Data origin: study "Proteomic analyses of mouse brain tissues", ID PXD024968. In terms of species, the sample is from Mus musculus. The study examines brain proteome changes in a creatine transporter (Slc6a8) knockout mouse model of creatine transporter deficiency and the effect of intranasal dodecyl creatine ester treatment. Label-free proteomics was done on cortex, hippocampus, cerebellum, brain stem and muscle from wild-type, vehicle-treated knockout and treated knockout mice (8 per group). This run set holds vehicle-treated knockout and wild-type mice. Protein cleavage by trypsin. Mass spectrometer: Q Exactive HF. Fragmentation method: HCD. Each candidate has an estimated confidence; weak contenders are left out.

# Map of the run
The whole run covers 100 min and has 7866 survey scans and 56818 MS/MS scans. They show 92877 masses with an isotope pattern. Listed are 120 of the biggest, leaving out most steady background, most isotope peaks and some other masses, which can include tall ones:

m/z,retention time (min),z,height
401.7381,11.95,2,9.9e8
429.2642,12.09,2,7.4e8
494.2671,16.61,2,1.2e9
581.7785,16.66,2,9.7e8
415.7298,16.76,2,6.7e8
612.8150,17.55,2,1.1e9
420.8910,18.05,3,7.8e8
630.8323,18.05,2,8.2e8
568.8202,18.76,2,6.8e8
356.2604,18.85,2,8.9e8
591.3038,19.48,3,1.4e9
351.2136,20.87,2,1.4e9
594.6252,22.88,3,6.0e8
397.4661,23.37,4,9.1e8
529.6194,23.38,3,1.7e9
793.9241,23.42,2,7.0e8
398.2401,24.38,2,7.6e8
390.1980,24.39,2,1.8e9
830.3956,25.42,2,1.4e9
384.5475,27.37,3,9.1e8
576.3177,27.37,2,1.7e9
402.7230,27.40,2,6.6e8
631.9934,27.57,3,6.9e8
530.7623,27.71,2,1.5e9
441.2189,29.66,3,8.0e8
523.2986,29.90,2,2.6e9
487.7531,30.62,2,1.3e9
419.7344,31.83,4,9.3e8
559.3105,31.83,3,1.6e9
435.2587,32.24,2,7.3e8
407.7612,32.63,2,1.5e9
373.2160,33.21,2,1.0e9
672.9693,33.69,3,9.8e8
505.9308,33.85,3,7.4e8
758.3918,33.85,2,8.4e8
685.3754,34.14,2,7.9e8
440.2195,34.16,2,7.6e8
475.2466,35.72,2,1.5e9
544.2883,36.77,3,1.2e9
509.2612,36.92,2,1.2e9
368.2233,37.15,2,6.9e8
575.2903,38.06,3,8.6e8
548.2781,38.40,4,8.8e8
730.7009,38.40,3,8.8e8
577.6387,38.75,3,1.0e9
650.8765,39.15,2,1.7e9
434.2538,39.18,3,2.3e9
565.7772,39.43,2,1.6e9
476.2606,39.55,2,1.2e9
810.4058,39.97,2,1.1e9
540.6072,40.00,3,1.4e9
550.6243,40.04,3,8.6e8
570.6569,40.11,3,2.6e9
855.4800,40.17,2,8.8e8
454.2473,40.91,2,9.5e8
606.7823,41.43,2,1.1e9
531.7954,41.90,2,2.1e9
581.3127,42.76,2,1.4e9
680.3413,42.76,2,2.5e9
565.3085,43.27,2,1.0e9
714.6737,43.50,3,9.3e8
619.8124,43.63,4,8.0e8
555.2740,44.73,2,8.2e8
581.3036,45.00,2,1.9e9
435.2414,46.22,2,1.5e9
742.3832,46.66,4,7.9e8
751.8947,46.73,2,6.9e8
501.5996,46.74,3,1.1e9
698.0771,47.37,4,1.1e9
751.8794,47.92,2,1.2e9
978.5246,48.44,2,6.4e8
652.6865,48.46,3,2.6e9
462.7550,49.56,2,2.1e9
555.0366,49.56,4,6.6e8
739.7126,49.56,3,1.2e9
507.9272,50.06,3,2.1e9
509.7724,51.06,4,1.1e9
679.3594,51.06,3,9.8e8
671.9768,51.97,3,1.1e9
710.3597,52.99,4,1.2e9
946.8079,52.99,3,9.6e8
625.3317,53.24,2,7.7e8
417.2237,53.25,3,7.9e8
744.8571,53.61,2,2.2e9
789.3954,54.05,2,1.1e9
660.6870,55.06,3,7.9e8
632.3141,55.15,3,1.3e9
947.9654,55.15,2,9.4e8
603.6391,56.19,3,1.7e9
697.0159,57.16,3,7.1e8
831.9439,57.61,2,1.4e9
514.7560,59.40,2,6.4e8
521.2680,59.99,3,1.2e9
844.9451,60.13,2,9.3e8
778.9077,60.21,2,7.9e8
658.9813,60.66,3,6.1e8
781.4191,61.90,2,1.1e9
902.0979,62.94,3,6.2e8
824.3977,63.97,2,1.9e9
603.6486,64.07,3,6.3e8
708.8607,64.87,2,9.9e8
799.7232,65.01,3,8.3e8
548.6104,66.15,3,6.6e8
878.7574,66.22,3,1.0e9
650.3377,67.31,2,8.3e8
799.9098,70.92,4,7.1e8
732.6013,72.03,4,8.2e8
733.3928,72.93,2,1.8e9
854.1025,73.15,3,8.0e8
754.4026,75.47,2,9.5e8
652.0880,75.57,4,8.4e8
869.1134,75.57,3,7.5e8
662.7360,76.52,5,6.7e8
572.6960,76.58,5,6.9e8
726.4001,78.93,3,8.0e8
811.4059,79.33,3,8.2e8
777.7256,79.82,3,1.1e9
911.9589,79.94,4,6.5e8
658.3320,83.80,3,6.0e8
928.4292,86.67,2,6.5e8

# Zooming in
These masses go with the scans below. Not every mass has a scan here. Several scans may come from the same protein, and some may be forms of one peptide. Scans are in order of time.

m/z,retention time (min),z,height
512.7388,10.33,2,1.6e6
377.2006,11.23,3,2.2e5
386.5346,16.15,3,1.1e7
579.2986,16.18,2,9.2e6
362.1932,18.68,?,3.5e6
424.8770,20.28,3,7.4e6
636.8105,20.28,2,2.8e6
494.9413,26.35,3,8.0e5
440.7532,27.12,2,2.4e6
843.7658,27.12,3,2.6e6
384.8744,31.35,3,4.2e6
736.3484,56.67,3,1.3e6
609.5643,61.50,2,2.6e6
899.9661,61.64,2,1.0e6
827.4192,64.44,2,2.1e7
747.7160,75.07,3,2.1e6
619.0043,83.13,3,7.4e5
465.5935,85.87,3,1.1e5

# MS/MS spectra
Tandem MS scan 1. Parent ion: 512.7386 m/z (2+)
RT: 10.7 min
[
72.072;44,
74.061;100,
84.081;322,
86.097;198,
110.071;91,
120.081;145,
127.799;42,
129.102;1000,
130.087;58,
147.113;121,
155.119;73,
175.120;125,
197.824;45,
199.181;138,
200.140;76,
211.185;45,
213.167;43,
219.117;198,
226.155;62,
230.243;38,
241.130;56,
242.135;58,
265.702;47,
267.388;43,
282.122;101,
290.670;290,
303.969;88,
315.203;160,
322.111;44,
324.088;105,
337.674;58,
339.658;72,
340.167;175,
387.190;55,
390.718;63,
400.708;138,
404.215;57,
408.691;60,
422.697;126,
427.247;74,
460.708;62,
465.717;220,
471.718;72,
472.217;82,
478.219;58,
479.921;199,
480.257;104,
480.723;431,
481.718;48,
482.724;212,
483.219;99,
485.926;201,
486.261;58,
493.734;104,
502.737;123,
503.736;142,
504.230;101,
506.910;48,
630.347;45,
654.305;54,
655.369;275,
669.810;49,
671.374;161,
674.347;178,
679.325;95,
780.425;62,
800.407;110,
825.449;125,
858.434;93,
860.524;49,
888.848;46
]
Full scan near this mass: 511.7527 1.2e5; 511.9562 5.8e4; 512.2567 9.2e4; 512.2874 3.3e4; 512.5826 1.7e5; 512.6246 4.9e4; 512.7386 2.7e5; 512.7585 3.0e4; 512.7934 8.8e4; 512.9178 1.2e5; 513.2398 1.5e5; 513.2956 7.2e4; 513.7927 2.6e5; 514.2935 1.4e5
Fragment ions: no ion series assigned
First choice: unknown

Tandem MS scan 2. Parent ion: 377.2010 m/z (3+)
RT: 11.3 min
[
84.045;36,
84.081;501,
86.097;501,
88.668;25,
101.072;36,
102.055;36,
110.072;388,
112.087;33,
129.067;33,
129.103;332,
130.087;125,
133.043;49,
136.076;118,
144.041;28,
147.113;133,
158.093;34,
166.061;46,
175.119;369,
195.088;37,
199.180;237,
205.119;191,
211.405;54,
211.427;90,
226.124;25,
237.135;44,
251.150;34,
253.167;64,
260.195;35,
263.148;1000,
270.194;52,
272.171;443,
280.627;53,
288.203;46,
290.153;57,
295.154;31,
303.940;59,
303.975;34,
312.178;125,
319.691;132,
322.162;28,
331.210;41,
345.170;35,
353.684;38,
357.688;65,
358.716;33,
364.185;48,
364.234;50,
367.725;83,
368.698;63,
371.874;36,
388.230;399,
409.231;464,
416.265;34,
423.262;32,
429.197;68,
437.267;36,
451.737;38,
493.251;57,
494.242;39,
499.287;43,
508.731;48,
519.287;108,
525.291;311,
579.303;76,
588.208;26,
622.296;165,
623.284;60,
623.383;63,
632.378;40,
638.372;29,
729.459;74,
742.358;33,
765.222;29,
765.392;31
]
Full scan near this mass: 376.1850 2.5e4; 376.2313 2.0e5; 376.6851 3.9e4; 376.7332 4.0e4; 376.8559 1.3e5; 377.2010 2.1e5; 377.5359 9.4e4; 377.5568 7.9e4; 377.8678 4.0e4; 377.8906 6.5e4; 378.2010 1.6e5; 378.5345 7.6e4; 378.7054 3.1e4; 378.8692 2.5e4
Fragment ions:
- y1 +R, 175.119
- y2 +H, 312.178
- y3 +P, 409.231
- y3^2+, 205.119
- y8^2+, 451.737
- b2 +GA, 129.067
- b6, 493.251
- b7 +E, 622.296
- y1-NH3, 158.093
- y2-NH3, 295.154
- a2, 101.072
- immonium E-H2O, 84.045
- immonium E, 102.055
- immonium H, 110.072
- immonium R-NH3, 112.087
First choice: GAVHGAEVPHR (confident, 99%)
Protein: Isoform 3 of Titin (Ttn, A2ASS6-3)

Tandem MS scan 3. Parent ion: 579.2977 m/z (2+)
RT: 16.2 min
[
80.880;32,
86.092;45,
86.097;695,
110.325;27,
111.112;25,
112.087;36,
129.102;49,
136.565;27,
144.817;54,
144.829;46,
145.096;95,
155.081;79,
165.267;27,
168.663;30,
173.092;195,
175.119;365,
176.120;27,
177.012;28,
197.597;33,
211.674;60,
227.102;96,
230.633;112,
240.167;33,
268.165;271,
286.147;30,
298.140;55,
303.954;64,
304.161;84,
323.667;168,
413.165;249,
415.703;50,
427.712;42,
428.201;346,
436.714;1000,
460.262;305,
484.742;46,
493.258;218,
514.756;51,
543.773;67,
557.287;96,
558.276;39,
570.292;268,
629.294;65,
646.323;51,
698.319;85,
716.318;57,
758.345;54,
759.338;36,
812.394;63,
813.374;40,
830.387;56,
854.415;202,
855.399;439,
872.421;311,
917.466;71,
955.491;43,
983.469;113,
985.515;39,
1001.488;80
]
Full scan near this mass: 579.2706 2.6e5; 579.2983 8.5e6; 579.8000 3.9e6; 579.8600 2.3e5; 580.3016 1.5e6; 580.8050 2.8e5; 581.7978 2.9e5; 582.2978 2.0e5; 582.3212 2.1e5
Fragment ions:
- y1 +R, 175.119
- y2 +E, 304.161
- y3 +R, 460.262
- y5 +AD, 646.323
- y5^2+, 323.667
- y7 +PE, 872.421
- y7^2+, 436.714
- y8 +L, 985.515
- y8^2+, 493.258
- y9^2+ +T, 543.773
- b2 +AT, 173.092
- b9, 983.469
- y2-H2O, 286.147
- y4-H2O, 557.287
- y5-NH3, 629.294
- y6-NH3, 758.345
- y7-H2O, 854.415
- y7-NH3, 855.399
- y7-H2O^2+, 427.712
- y7-NH3^2+, 428.201
- y8-NH3^2+, 484.742
- b2-H2O, 155.081
- b3-H2O, 268.165
- a2, 145.096
- prec-H2O^2+, 570.292
- internal PE, 227.102
- internal PEA, 298.140
- internal PEAD, 413.165
- immonium L/I, 86.097
- immonium R-NH3, 112.087
First choice: ATLPEADRER (confident, 99%)
Protein: Alpha-actinin-3 (Actn3, O88990)

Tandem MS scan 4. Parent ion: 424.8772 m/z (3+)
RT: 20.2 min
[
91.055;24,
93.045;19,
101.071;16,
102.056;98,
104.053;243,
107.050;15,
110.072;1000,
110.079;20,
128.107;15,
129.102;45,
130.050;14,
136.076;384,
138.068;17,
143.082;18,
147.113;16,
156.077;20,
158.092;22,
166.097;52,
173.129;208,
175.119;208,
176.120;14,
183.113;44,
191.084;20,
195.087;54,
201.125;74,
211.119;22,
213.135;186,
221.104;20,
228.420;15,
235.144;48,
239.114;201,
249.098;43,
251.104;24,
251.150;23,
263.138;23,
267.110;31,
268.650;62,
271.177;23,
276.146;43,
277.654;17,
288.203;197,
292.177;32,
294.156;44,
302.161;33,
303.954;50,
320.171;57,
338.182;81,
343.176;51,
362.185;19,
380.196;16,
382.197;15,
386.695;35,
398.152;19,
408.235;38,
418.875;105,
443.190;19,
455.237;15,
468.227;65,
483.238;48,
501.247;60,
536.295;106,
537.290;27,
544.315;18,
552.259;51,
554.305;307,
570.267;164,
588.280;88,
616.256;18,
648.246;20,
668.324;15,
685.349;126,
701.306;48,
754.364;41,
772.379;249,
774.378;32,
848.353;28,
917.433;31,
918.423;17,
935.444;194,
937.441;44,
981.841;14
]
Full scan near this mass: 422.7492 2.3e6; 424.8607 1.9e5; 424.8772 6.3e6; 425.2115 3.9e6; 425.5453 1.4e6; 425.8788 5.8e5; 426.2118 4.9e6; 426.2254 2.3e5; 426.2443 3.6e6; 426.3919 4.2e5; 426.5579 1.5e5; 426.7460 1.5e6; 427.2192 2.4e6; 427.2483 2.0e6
Fragment ions:
- y1 +R, 175.119
- y2 +I, 288.203
- y3^2+ +H, 213.135
- y4 +E, 554.305
- y4^2+, 277.654
- y5 +M, 685.349
- y5^2+, 343.176
- y6 +S, 772.379
- y6^2+, 386.695
- y7 +Y, 935.444
- y7^2+, 468.227
- b2 +HT, 239.114
- b3 +V, 338.182
- b4 +Y, 501.247
- b5 +S, 588.280
- b7 +ME, 848.353
- y1-NH3, 158.092
- y2-NH3, 271.177
- y3-NH3, 408.235
- y4-H2O, 536.295
- y4-H2O^2+, 268.650
- y5-NH3, 668.324
- y6-H2O, 754.364
- y7-H2O, 917.433
- y7-NH3, 918.423
- b2-H2O, 221.104
- b3-H2O, 320.171
- b4-H2O, 483.238
- b5-H2O, 570.267
- b6-H2O, 701.306
- a2, 211.119
- prec-H2O^3+, 418.875
- internal TV-CO, 173.129
- internal TV-H2O, 183.113
- internal TV, 201.125
- internal VY-CO, 235.144
- internal EH-H2O, 249.098
- internal YS, 251.104
- internal HI, 251.150
- internal VY, 263.138
- internal EH, 267.110
- internal EHI-H2O, 362.185
- internal EHI, 380.196
- internal MEH, 398.152
- immonium E, 102.056
- immonium M, 104.053
- immonium H, 110.072
- immonium Y, 136.076
- y1 isotope, 176.120
First choice: HTVYSMEHIR (confident, 99%)
Protein: Alpha-actinin-3 (Actn3, O88990)

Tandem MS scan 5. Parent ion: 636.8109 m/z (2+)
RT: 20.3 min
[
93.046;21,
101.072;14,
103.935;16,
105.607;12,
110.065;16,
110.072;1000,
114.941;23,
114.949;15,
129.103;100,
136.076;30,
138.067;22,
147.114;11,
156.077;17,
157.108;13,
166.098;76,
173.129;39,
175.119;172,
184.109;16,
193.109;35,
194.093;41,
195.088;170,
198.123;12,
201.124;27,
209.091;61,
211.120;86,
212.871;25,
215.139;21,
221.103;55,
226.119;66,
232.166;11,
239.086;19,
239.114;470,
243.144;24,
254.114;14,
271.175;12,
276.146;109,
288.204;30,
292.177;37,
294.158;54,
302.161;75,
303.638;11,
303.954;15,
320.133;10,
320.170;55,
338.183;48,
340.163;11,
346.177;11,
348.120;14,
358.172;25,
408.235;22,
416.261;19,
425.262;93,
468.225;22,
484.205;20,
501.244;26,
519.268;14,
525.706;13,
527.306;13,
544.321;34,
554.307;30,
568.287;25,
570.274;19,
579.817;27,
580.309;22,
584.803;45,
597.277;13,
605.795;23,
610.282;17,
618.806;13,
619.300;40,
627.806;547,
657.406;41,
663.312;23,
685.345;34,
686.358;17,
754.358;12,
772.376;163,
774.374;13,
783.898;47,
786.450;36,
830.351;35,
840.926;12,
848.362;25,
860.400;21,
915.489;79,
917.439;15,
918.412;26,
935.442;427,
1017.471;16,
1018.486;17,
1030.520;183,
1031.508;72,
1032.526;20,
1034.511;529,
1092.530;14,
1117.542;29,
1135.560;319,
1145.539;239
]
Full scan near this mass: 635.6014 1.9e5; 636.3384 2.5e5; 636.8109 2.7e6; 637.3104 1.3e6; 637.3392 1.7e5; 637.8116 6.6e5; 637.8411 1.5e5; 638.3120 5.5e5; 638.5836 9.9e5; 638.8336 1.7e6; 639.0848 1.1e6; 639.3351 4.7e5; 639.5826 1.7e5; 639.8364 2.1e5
The same neutral mass as scan 4, in a different charge state and at about the same time. Shared peaks include that scan's b7, y1, y2, y4, y5, y6, y7 and y7^2+.
Fragment ions:
- y1 +R, 175.119
- y2 +I, 288.204
- y3 +H, 425.262
- y4 +E, 554.307
- y5 +M, 685.345
- y6 +S, 772.376
- y7 +Y, 935.442
- y7^2+, 468.225
- y8 +V, 1034.511
- y9 +T, 1135.560
- y9^2+, 568.287
- b2 +HT, 239.114
- b3 +V, 338.183
- b4 +Y, 501.244
- b7 +SME, 848.362
- y1-H2O, 157.108
- y2-NH3, 271.175
- y3-NH3, 408.235
- y7-H2O, 917.439
- y7-NH3, 918.412
- y9-H2O, 1117.542
- b2-H2O, 221.103
- b3-H2O, 320.170
- b5-H2O, 570.274
- b7-H2O, 830.351
- b8-H2O^2+, 484.205
- a2, 211.120
- prec-H2O^2+, 627.806
- internal TV-CO, 173.129
- internal TV, 201.124
- internal SME, 348.120
- immonium H, 110.072
- immonium Y, 136.076
First choice: HTVYSMEHIR (confident, 99%)
Protein: Alpha-actinin-3 (Actn3, O88990)

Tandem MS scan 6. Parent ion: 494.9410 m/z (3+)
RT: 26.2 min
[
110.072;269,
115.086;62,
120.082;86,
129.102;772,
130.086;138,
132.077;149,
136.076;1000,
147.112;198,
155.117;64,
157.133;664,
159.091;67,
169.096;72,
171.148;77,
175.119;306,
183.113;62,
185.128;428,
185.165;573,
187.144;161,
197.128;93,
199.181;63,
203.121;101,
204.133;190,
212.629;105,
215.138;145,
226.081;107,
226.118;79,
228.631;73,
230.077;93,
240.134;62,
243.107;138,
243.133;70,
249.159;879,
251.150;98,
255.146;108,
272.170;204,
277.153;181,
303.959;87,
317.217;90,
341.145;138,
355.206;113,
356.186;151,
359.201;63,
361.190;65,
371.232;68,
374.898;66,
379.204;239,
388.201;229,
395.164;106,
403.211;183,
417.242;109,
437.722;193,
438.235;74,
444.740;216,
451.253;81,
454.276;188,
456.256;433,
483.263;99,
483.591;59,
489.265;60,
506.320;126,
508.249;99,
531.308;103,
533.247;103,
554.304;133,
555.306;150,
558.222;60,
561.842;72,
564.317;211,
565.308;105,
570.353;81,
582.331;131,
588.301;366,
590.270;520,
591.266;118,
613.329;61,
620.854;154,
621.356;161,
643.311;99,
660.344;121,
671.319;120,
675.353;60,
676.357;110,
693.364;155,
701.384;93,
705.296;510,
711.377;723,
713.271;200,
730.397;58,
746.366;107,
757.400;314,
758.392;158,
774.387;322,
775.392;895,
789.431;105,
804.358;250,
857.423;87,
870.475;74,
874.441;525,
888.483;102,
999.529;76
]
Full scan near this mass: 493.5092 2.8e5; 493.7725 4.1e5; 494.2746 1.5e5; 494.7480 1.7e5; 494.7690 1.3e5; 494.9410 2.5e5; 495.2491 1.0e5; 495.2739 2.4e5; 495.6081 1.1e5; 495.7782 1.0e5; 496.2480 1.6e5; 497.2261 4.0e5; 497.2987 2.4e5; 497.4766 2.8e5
Fragment ions:
- y1 +R, 175.119
- y2 +P, 272.170
- y3 +M, 403.211
- y4 +K, 531.308
- y5 +E, 660.344
- y6 +P, 757.400
- y6^2+, 379.204
- y7 +L, 870.475
- y8 +E, 999.529
- y9^2+ +K, 564.317
- y10^2+ +L, 620.854
- b2 +NQ, 243.107
- b3 +L, 356.186
- b5 +KE, 613.329
- y2-NH3, 255.146
- y5-NH3, 643.311
- y9-H2O^2+, 555.306
- b2-NH3, 226.081
- prec-NH3^3+, 489.265
- y10^2+ isotope, 621.356
First choice: NQLKELPEKMPR (fairly confident, 90%)
Protein: Decorin (Dcn, P28654)
Probably mixed in: LYEQHLGK, charge 2, m/z 494.27; its peaks: y1 147.112, y2 204.133, b2 277.153, y3 317.217, y4 454.276, y5 582.331, y6 711.377, y7 874.441

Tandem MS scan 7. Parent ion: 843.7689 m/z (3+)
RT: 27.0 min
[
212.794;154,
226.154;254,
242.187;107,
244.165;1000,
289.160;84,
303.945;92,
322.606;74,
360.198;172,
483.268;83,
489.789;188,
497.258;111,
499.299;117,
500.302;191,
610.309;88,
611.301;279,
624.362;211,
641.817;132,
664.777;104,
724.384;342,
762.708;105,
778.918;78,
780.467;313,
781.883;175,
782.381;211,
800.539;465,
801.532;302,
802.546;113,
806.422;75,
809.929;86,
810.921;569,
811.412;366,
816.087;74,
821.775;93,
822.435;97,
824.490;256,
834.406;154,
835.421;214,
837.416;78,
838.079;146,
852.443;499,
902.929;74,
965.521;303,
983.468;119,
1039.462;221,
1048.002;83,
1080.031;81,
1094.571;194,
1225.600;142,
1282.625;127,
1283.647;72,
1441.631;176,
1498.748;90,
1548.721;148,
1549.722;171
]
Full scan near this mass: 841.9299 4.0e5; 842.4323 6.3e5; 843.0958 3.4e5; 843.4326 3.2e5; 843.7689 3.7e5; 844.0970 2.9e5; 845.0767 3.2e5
Fragment ions:
- y6, 852.443
- y7 +I, 965.521
- y7^2+, 483.268
- y8 +E, 1094.571
- y6-NH3, 835.421
First choice: VQRYLEEKGTTEEIC(cam)QIYLR picked at isotope +1 (tentative, 60%); else other (tentative, 40%)
Protein: Eukaryotic translation initiation factor 3 subunit C (Eif3c, Q8R1B4), if the peptide is right

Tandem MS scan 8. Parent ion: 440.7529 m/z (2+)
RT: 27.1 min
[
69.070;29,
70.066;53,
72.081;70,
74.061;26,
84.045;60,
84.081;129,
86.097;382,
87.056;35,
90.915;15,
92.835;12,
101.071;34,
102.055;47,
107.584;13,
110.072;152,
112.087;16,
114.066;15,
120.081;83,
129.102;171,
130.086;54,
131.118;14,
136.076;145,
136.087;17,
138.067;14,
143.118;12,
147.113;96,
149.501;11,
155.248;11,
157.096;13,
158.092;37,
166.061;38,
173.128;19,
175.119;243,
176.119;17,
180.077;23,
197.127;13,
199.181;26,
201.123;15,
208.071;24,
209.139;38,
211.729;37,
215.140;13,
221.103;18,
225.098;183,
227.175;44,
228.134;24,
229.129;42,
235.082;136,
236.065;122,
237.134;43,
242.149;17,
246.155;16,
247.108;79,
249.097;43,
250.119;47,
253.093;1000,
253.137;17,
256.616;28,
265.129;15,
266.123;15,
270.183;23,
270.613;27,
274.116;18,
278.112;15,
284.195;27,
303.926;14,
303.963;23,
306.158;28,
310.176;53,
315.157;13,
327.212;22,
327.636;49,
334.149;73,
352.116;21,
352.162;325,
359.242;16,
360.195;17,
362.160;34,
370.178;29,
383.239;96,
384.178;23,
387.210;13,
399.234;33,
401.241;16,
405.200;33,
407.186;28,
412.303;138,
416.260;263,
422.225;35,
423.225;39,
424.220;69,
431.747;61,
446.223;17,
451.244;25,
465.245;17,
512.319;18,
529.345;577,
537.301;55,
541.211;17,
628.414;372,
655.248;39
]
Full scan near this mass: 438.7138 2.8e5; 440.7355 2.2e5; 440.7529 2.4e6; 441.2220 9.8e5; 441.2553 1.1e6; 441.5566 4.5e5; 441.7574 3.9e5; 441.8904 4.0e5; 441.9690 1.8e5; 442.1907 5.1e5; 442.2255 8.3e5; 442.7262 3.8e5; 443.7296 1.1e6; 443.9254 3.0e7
Fragment ions:
- y1 +R, 175.119
- y2 +A, 246.155
- y3 +L, 359.242
- y4 +G, 416.260
- y5 +L, 529.345
- y6 +V, 628.414
- y7^2+ +H, 383.239
- b2 +DH, 253.093
- b3 +V, 352.162
- b4 +L, 465.245
- y1-NH3, 158.092
- y2-NH3, 229.129
- y4-NH3, 399.234
- y5-NH3, 512.319
- b2-H2O, 235.082
- b3-H2O, 334.149
- a2, 225.098
- prec-H2O^2+, 431.747
- internal HV-CO, 209.139
- internal HV, 237.134
- internal GLA, 242.149
- internal VLG, 270.183
- internal LGL, 284.195
- immonium V, 72.081
- immonium L/I, 86.097
- immonium H, 110.072
- immonium R-NH3, 112.087
First choice: DHVLGLAR (confident, 99%)
Protein: Complement C3 (C3, P01027)

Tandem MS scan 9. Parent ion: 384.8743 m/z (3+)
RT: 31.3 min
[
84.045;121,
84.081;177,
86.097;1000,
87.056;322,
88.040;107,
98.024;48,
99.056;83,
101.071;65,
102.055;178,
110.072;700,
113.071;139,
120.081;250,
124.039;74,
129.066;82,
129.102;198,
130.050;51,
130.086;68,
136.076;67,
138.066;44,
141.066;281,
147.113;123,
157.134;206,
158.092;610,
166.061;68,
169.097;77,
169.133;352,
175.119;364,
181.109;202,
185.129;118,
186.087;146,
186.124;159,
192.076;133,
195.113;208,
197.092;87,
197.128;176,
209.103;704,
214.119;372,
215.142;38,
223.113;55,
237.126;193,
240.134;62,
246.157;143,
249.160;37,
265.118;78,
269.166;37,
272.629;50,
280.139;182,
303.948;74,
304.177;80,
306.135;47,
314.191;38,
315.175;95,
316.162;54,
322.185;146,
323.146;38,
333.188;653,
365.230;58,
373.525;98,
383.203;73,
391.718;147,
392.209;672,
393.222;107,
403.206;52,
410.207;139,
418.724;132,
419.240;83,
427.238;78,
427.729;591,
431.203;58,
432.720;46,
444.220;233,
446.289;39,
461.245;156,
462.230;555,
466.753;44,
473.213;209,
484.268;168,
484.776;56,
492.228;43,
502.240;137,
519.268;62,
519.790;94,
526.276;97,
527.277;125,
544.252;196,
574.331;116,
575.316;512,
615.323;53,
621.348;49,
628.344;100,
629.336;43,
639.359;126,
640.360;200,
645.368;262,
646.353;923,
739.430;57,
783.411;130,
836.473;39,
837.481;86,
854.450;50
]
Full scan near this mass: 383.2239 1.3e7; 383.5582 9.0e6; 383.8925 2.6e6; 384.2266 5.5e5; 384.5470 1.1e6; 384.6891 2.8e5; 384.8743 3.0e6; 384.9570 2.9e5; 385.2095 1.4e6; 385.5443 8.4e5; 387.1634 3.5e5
Fragment ions:
- y1 +R, 175.119
- y2 +F, 322.185
- y3 +A, 393.222
- y7, 854.450
- y7^2+, 427.729
- b2 +IA, 185.129
- b6, 646.353
- y1-NH3, 158.092
- y2-H2O, 304.177
- y7-H2O^2+, 418.724
- b6-H2O, 628.344
- b6-NH3, 629.336
- a2, 157.134
- internal NVFT, 462.230
- immonium L/I, 86.097
- immonium N, 87.056
- immonium F, 120.081
First choice: IANVFTNAFR (leaning, 75%); else other (doubtful, 25%)
Protein: Myeloperoxidase (Mpo, P11247), if the peptide is right

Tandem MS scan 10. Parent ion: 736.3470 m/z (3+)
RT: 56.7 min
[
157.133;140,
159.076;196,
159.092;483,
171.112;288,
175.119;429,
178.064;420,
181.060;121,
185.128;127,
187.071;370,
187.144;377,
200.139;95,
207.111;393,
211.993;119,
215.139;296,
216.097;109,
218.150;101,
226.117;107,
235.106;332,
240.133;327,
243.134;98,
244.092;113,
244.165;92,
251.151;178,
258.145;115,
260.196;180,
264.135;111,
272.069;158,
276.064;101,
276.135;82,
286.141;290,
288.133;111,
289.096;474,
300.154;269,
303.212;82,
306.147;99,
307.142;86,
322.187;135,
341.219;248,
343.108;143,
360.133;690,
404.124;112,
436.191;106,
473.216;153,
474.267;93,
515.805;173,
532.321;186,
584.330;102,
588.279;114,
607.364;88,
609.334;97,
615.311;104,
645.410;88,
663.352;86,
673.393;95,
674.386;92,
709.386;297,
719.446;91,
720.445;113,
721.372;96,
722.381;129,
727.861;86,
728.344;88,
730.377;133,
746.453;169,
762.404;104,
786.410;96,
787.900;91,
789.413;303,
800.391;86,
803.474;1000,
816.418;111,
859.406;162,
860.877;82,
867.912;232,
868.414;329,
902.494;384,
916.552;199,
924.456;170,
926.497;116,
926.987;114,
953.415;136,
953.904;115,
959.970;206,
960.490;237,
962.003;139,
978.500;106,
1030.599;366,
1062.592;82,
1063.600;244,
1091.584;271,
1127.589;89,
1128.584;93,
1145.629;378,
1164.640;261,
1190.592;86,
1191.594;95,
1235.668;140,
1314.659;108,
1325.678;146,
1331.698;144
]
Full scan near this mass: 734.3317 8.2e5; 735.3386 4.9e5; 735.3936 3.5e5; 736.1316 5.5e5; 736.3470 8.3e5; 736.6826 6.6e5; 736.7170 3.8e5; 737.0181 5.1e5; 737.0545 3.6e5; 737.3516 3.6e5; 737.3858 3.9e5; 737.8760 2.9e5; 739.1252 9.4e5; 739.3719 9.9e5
Fragment ions:
- y1 +R, 175.119
- y2 +K, 303.212
- y4 +TQ, 532.321
- y5 +L, 645.410
- y6 +T, 746.453
- y7 +G, 803.474
- y8 +L, 916.552
- y9 +N, 1030.599
- y9^2+, 515.805
- y10 +D, 1145.629
- y11 +W, 1331.698
- y12^2+ +Q, 730.377
- y13^2+ +D, 787.900
- y14^2+ +C(cam), 867.912
- y15^2+ +I, 924.456
- y16^2+ +A, 959.970
- b2 +C(cam)Q, 289.096
- b3 +A, 360.133
- b4 +I, 473.216
- y10-NH3, 1128.584
- y11-NH3, 1314.659
- y12-H2O^2+, 721.372
- y14-NH3^2+, 859.406
- b2-NH3, 272.069
- b3-NH3, 343.108
- internal C(cam)DQ, 404.124
- immonium W, 159.092
- y14^2+ isotope, 868.414
First choice: C(cam)QAIC(cam)DQWDNLGTLTQKR (confident, 99%)
Protein: Alpha-actinin-3 (Actn3, O88990)

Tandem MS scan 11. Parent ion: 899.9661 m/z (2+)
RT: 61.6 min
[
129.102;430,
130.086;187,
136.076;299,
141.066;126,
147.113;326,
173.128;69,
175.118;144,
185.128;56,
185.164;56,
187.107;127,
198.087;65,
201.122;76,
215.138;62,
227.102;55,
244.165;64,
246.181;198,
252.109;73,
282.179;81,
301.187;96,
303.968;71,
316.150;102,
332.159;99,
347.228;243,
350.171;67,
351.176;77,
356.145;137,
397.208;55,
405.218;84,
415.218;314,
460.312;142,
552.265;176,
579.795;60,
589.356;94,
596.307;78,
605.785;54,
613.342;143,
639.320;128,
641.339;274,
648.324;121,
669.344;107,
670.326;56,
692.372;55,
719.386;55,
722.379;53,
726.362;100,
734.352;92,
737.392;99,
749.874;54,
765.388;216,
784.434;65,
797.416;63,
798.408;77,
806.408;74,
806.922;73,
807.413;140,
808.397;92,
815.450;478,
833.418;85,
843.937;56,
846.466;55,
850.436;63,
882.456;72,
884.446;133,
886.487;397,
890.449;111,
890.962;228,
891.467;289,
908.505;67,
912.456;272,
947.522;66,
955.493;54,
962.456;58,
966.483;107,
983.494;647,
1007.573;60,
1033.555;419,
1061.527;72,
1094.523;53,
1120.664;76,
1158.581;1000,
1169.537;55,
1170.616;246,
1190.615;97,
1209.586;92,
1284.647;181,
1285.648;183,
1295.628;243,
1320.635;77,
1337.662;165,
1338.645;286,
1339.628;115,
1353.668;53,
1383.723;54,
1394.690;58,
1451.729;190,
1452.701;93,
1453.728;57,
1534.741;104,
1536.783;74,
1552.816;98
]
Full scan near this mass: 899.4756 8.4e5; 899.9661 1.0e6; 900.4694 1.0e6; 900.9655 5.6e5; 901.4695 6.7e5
Fragment ions:
- y1 +R, 175.118
- y6, 734.352
- y7 +V, 833.418
- y8 +E, 962.456
- y9 +V, 1061.527
- y10 +P, 1158.581
- y10^2+, 579.795
- y11 +H, 1295.628
- y11^2+, 648.324
- y13 +GV, 1451.729
- y13^2+, 726.362
- b2 +LA, 185.128
- b4 +YG, 405.218
- b6 +VH, 641.339
- b13, 1394.690
- y11-H2O^2+, 639.320
- a6, 613.342
- prec-H2O^2+, 890.962
- immonium Y, 136.076
- prec-H2O^2+ isotope, 891.467
First choice: LAYGVHPVEVAEEVMR (fairly confident, 90%)
Protein: Dehydrogenase/reductase SDR family member 7C (Dhrs7c, Q8CHS7)
Probably mixed in: VSLDVNHFAPEELTVK, charge 2, m/z 899.47; its peaks: y1 147.113, b2 187.107, y2 246.181, y3 347.228, b4 415.218, y4 460.312, y5 589.356, b7 765.388, y7 815.450, y8 886.487, b8 912.456, b9 983.494, y9 1033.555, y10 1170.616, b11 1209.586, y12 1383.723

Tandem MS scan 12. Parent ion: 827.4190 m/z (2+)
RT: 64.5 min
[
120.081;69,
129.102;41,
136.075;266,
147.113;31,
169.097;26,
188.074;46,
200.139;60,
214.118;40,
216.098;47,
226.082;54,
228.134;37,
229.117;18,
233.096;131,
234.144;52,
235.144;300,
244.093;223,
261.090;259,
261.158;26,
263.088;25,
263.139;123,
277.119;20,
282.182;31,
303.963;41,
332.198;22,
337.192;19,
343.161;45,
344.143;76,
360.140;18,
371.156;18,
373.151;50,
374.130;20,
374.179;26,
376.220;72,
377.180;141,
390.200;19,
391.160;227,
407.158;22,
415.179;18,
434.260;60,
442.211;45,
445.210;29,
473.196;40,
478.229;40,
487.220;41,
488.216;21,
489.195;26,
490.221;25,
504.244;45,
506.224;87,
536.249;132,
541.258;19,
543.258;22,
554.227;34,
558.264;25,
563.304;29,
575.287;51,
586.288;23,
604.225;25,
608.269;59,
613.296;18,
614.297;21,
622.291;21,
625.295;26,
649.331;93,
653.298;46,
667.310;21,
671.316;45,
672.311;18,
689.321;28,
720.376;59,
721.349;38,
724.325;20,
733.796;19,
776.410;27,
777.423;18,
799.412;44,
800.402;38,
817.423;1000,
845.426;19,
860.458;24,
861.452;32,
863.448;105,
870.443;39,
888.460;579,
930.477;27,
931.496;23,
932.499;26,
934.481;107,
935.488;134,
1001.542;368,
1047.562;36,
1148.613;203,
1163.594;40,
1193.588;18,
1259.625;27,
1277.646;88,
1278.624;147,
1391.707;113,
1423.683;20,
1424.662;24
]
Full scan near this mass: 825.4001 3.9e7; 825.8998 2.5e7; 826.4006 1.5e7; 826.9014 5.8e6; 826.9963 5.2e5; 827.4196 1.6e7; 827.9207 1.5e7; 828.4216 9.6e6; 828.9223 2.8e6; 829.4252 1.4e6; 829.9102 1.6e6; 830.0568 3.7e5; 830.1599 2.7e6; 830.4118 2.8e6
Fragment ions:
- y1 +K, 147.113
- y3 +TQ, 376.220
- y4 +C(cam), 536.249
- y5 +L, 649.331
- y6 +A, 720.376
- y7 +P, 817.423
- y8 +A, 888.460
- y9 +L, 1001.542
- y10 +F, 1148.613
- y11 +E, 1277.646
- y12 +N, 1391.707
- b2 +YV, 263.139
- b3 +N, 377.180
- b4 +E, 506.224
- b5 +F, 653.298
- b8 +LAP, 934.481
- b11 +ALC(cam), 1278.624
- y1-H2O, 129.102
- y7-H2O, 799.412
- y7-NH3, 800.402
- y8-H2O, 870.443
- y11-H2O, 1259.625
- b4-H2O, 488.216
- b4-NH3, 489.195
- a2, 235.144
- a4, 478.229
- a5, 625.295
- internal AP, 169.097
- internal VN, 214.118
- internal NE-CO, 216.098
- internal NE-H2O, 226.082
- internal NE, 244.093
- internal FL, 261.158
- internal EF, 277.119
- internal LAP, 282.182
- internal FLA, 332.198
- internal VNE, 343.161
- internal NEF-H2O, 373.151
- internal EFL, 390.200
- internal NEF, 391.160
- internal PALC(cam), 442.211
- internal NEFL, 504.244
- internal PALC(cam)T, 543.258
- internal PALC(cam)TQ, 671.316
- immonium F, 120.081
- immonium Y, 136.075
First choice: YVNEFLAPALC(cam)TQK (confident, 99%)
Protein: phosphopyruvate hydratase (Eno1, B0QZL1)

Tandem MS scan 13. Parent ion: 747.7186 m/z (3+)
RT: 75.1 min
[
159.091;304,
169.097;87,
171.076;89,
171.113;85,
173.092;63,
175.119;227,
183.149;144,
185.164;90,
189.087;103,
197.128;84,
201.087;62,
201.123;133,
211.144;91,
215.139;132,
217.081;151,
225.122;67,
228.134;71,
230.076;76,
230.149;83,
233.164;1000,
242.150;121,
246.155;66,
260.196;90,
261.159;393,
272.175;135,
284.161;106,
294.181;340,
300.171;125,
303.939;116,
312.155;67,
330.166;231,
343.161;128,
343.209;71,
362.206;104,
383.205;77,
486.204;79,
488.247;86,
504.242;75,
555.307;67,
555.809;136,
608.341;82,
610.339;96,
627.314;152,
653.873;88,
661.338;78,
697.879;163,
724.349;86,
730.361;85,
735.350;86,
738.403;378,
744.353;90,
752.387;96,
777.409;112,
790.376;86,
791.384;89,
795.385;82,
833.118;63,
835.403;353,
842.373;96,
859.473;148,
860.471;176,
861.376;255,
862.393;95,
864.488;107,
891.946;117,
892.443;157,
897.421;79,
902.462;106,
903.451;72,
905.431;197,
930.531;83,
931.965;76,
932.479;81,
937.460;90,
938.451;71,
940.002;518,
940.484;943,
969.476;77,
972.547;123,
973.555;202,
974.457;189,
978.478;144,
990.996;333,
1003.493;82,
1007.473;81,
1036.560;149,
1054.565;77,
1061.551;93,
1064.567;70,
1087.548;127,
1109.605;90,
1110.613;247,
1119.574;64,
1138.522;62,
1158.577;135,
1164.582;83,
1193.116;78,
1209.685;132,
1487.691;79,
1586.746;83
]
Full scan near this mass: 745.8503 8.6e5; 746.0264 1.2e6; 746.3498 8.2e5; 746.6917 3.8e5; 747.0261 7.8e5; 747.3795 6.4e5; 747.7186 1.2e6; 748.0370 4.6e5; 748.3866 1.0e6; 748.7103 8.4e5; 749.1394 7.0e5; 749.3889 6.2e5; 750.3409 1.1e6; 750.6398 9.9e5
Fragment ions:
- y2 +FK, 294.181
- y3^2+ +V, 197.128
- y7, 752.387
- y9 +PE, 978.478
- y12^2+ +FRI, 697.879
- y14^2+ +C(cam)D, 835.403
- y15^2+ +I, 891.946
- y16^2+ +P, 940.484
- y16^3+, 627.314
- y17^2+ +T, 990.996
- b2 +FI, 261.159
- b3 +T, 362.206
- y16-NH3^2+, 931.965
- b13-NH3, 1586.746
- a2, 233.164
- internal PIC(cam)D, 486.204
- y15^2+ isotope, 892.443
First choice: FITPIC(cam)DFRIPENSSAVFK (confident, 99%)
Protein: Isoform 3 of Titin (Ttn, A2ASS6-3)

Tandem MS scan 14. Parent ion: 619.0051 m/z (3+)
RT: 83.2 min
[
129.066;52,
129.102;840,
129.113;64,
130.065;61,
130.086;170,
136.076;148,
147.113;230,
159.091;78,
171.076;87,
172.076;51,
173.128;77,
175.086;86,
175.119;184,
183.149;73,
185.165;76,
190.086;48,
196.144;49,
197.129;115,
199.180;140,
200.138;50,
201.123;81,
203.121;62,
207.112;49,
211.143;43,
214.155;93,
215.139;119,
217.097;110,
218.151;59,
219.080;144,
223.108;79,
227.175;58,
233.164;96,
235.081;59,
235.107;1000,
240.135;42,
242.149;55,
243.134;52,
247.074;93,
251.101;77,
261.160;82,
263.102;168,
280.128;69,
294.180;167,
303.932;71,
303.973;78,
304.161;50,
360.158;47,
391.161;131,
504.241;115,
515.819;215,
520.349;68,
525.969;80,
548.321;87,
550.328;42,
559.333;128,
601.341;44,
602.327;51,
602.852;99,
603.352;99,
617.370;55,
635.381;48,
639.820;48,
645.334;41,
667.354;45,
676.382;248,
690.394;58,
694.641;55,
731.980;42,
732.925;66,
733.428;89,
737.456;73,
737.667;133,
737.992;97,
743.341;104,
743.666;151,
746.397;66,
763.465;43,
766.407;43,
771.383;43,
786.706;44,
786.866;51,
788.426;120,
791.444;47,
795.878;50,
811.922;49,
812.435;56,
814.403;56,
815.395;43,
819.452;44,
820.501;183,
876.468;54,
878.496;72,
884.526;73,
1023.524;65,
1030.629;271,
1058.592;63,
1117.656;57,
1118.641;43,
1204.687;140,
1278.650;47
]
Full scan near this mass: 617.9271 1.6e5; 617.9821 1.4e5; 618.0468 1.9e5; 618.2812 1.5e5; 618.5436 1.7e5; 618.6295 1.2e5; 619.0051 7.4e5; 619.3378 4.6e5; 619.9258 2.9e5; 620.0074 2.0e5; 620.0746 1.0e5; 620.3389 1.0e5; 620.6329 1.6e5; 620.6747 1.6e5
Fragment ions:
- y1 +K, 147.113
- y2 +F, 294.180
- y4 +LL, 520.349
- y5 +D, 635.381
- y6 +K, 763.465
- y7 +G, 820.501
- y9 +PL, 1030.629
- y9^2+, 515.819
- y10 +S, 1117.656
- y10^2+, 559.333
- y11 +S, 1204.687
- y11^2+, 602.852
- y12^2+ +F, 676.382
- y13^2+ +L, 732.925
- b2 +DF, 263.102
- b3 +Q, 391.161
- b4 +L, 504.241
- y1-H2O, 129.102
- y1-NH3, 130.086
- y5-H2O, 617.370
- y10-H2O^2+, 550.328
- a2, 235.107
- y11^2+ isotope, 603.352
- y13^2+ isotope, 733.428
First choice: DFQLFSSPLGKDLLFK (confident, 99%)
Protein: Serotransferrin (Tf, Q921I1)

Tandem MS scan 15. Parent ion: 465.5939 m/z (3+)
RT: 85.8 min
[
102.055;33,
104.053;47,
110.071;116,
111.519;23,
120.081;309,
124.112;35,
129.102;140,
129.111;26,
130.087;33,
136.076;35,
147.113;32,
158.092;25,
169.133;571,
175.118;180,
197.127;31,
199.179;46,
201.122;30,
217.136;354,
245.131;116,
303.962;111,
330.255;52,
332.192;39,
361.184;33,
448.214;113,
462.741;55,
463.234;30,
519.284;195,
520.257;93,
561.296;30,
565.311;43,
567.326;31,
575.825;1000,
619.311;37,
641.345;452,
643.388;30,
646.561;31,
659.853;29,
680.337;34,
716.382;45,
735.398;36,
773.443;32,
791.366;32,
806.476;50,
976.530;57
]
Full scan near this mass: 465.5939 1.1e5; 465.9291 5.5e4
Fragment ions:
- y1 +R, 175.118
- y3 +GE, 361.184
- y4 +S, 448.214
- y5 +I, 561.296
- y8^2+ +LE(na)V, 462.741
- y9^2+ +L, 519.284
- y10^2+ +L, 575.825
- y11^2+ +M, 641.345
- b2 +LM, 245.131
- y1-NH3, 158.092
- a2, 217.136
- internal IS, 201.122
- immonium E, 102.055
- immonium M, 104.053
First choice: LMLLLEVISGER with a sodium ion in place of a proton (+21.982 Da) (unlocalised) (fairly confident, 90%)
Protein: Alpha-actinin-3 (Actn3, O88990) (or a close relative)

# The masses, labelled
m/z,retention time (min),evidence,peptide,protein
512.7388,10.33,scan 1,unlabelled,-
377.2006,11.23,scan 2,GAVHGAEVPHR,Ttn
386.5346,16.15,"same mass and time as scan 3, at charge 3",ATLPEADRER,Actn3
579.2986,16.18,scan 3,ATLPEADRER,Actn3
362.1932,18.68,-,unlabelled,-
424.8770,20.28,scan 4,HTVYSMEHIR,Actn3
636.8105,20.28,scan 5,HTVYSMEHIR,Actn3
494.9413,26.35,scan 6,NQLKELPEKMPR,Dcn
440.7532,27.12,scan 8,DHVLGLAR,C3
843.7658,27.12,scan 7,VQRYLEEKGTTEEIC(cam)QIYLR picked at isotope +1 (uncertain),"Eif3c, if the peptide is right"
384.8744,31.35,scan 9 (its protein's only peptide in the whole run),IANVFTNAFR (uncertain),"Mpo, if the peptide is right (rests on one peptide)"
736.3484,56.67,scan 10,C(cam)QAIC(cam)DQWDNLGTLTQKR,Actn3
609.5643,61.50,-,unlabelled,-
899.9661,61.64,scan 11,LAYGVHPVEVAEEVMR,Dhrs7c
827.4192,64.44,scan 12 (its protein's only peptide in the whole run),YVNEFLAPALC(cam)TQK,Eno1 (rests on one peptide)
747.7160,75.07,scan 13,FITPIC(cam)DFRIPENSSAVFK,Ttn
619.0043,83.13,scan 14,DFQLFSSPLGKDLLFK,Tf
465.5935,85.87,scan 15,LMLLLEVISGER with a sodium ion in place of a proton (+21.982 Da); the site is not settled,Actn3 (or a close relative)

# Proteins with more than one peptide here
- Scans 2 and 13: 2 peptides of Isoform 3 of Titin (Ttn, A2ASS6-3). These scans cover residues 4707-4717 and 5286-5304 of its 5508 residues.
- Scans 3, 4, 5, 10 and 15: 4 peptides of Alpha-actinin-3 (Actn3, O88990). These scans cover residues 78-89, 489-506, 569-578 and 718-727 of its 900 residues. 1 of the peptides could also come from a close relative.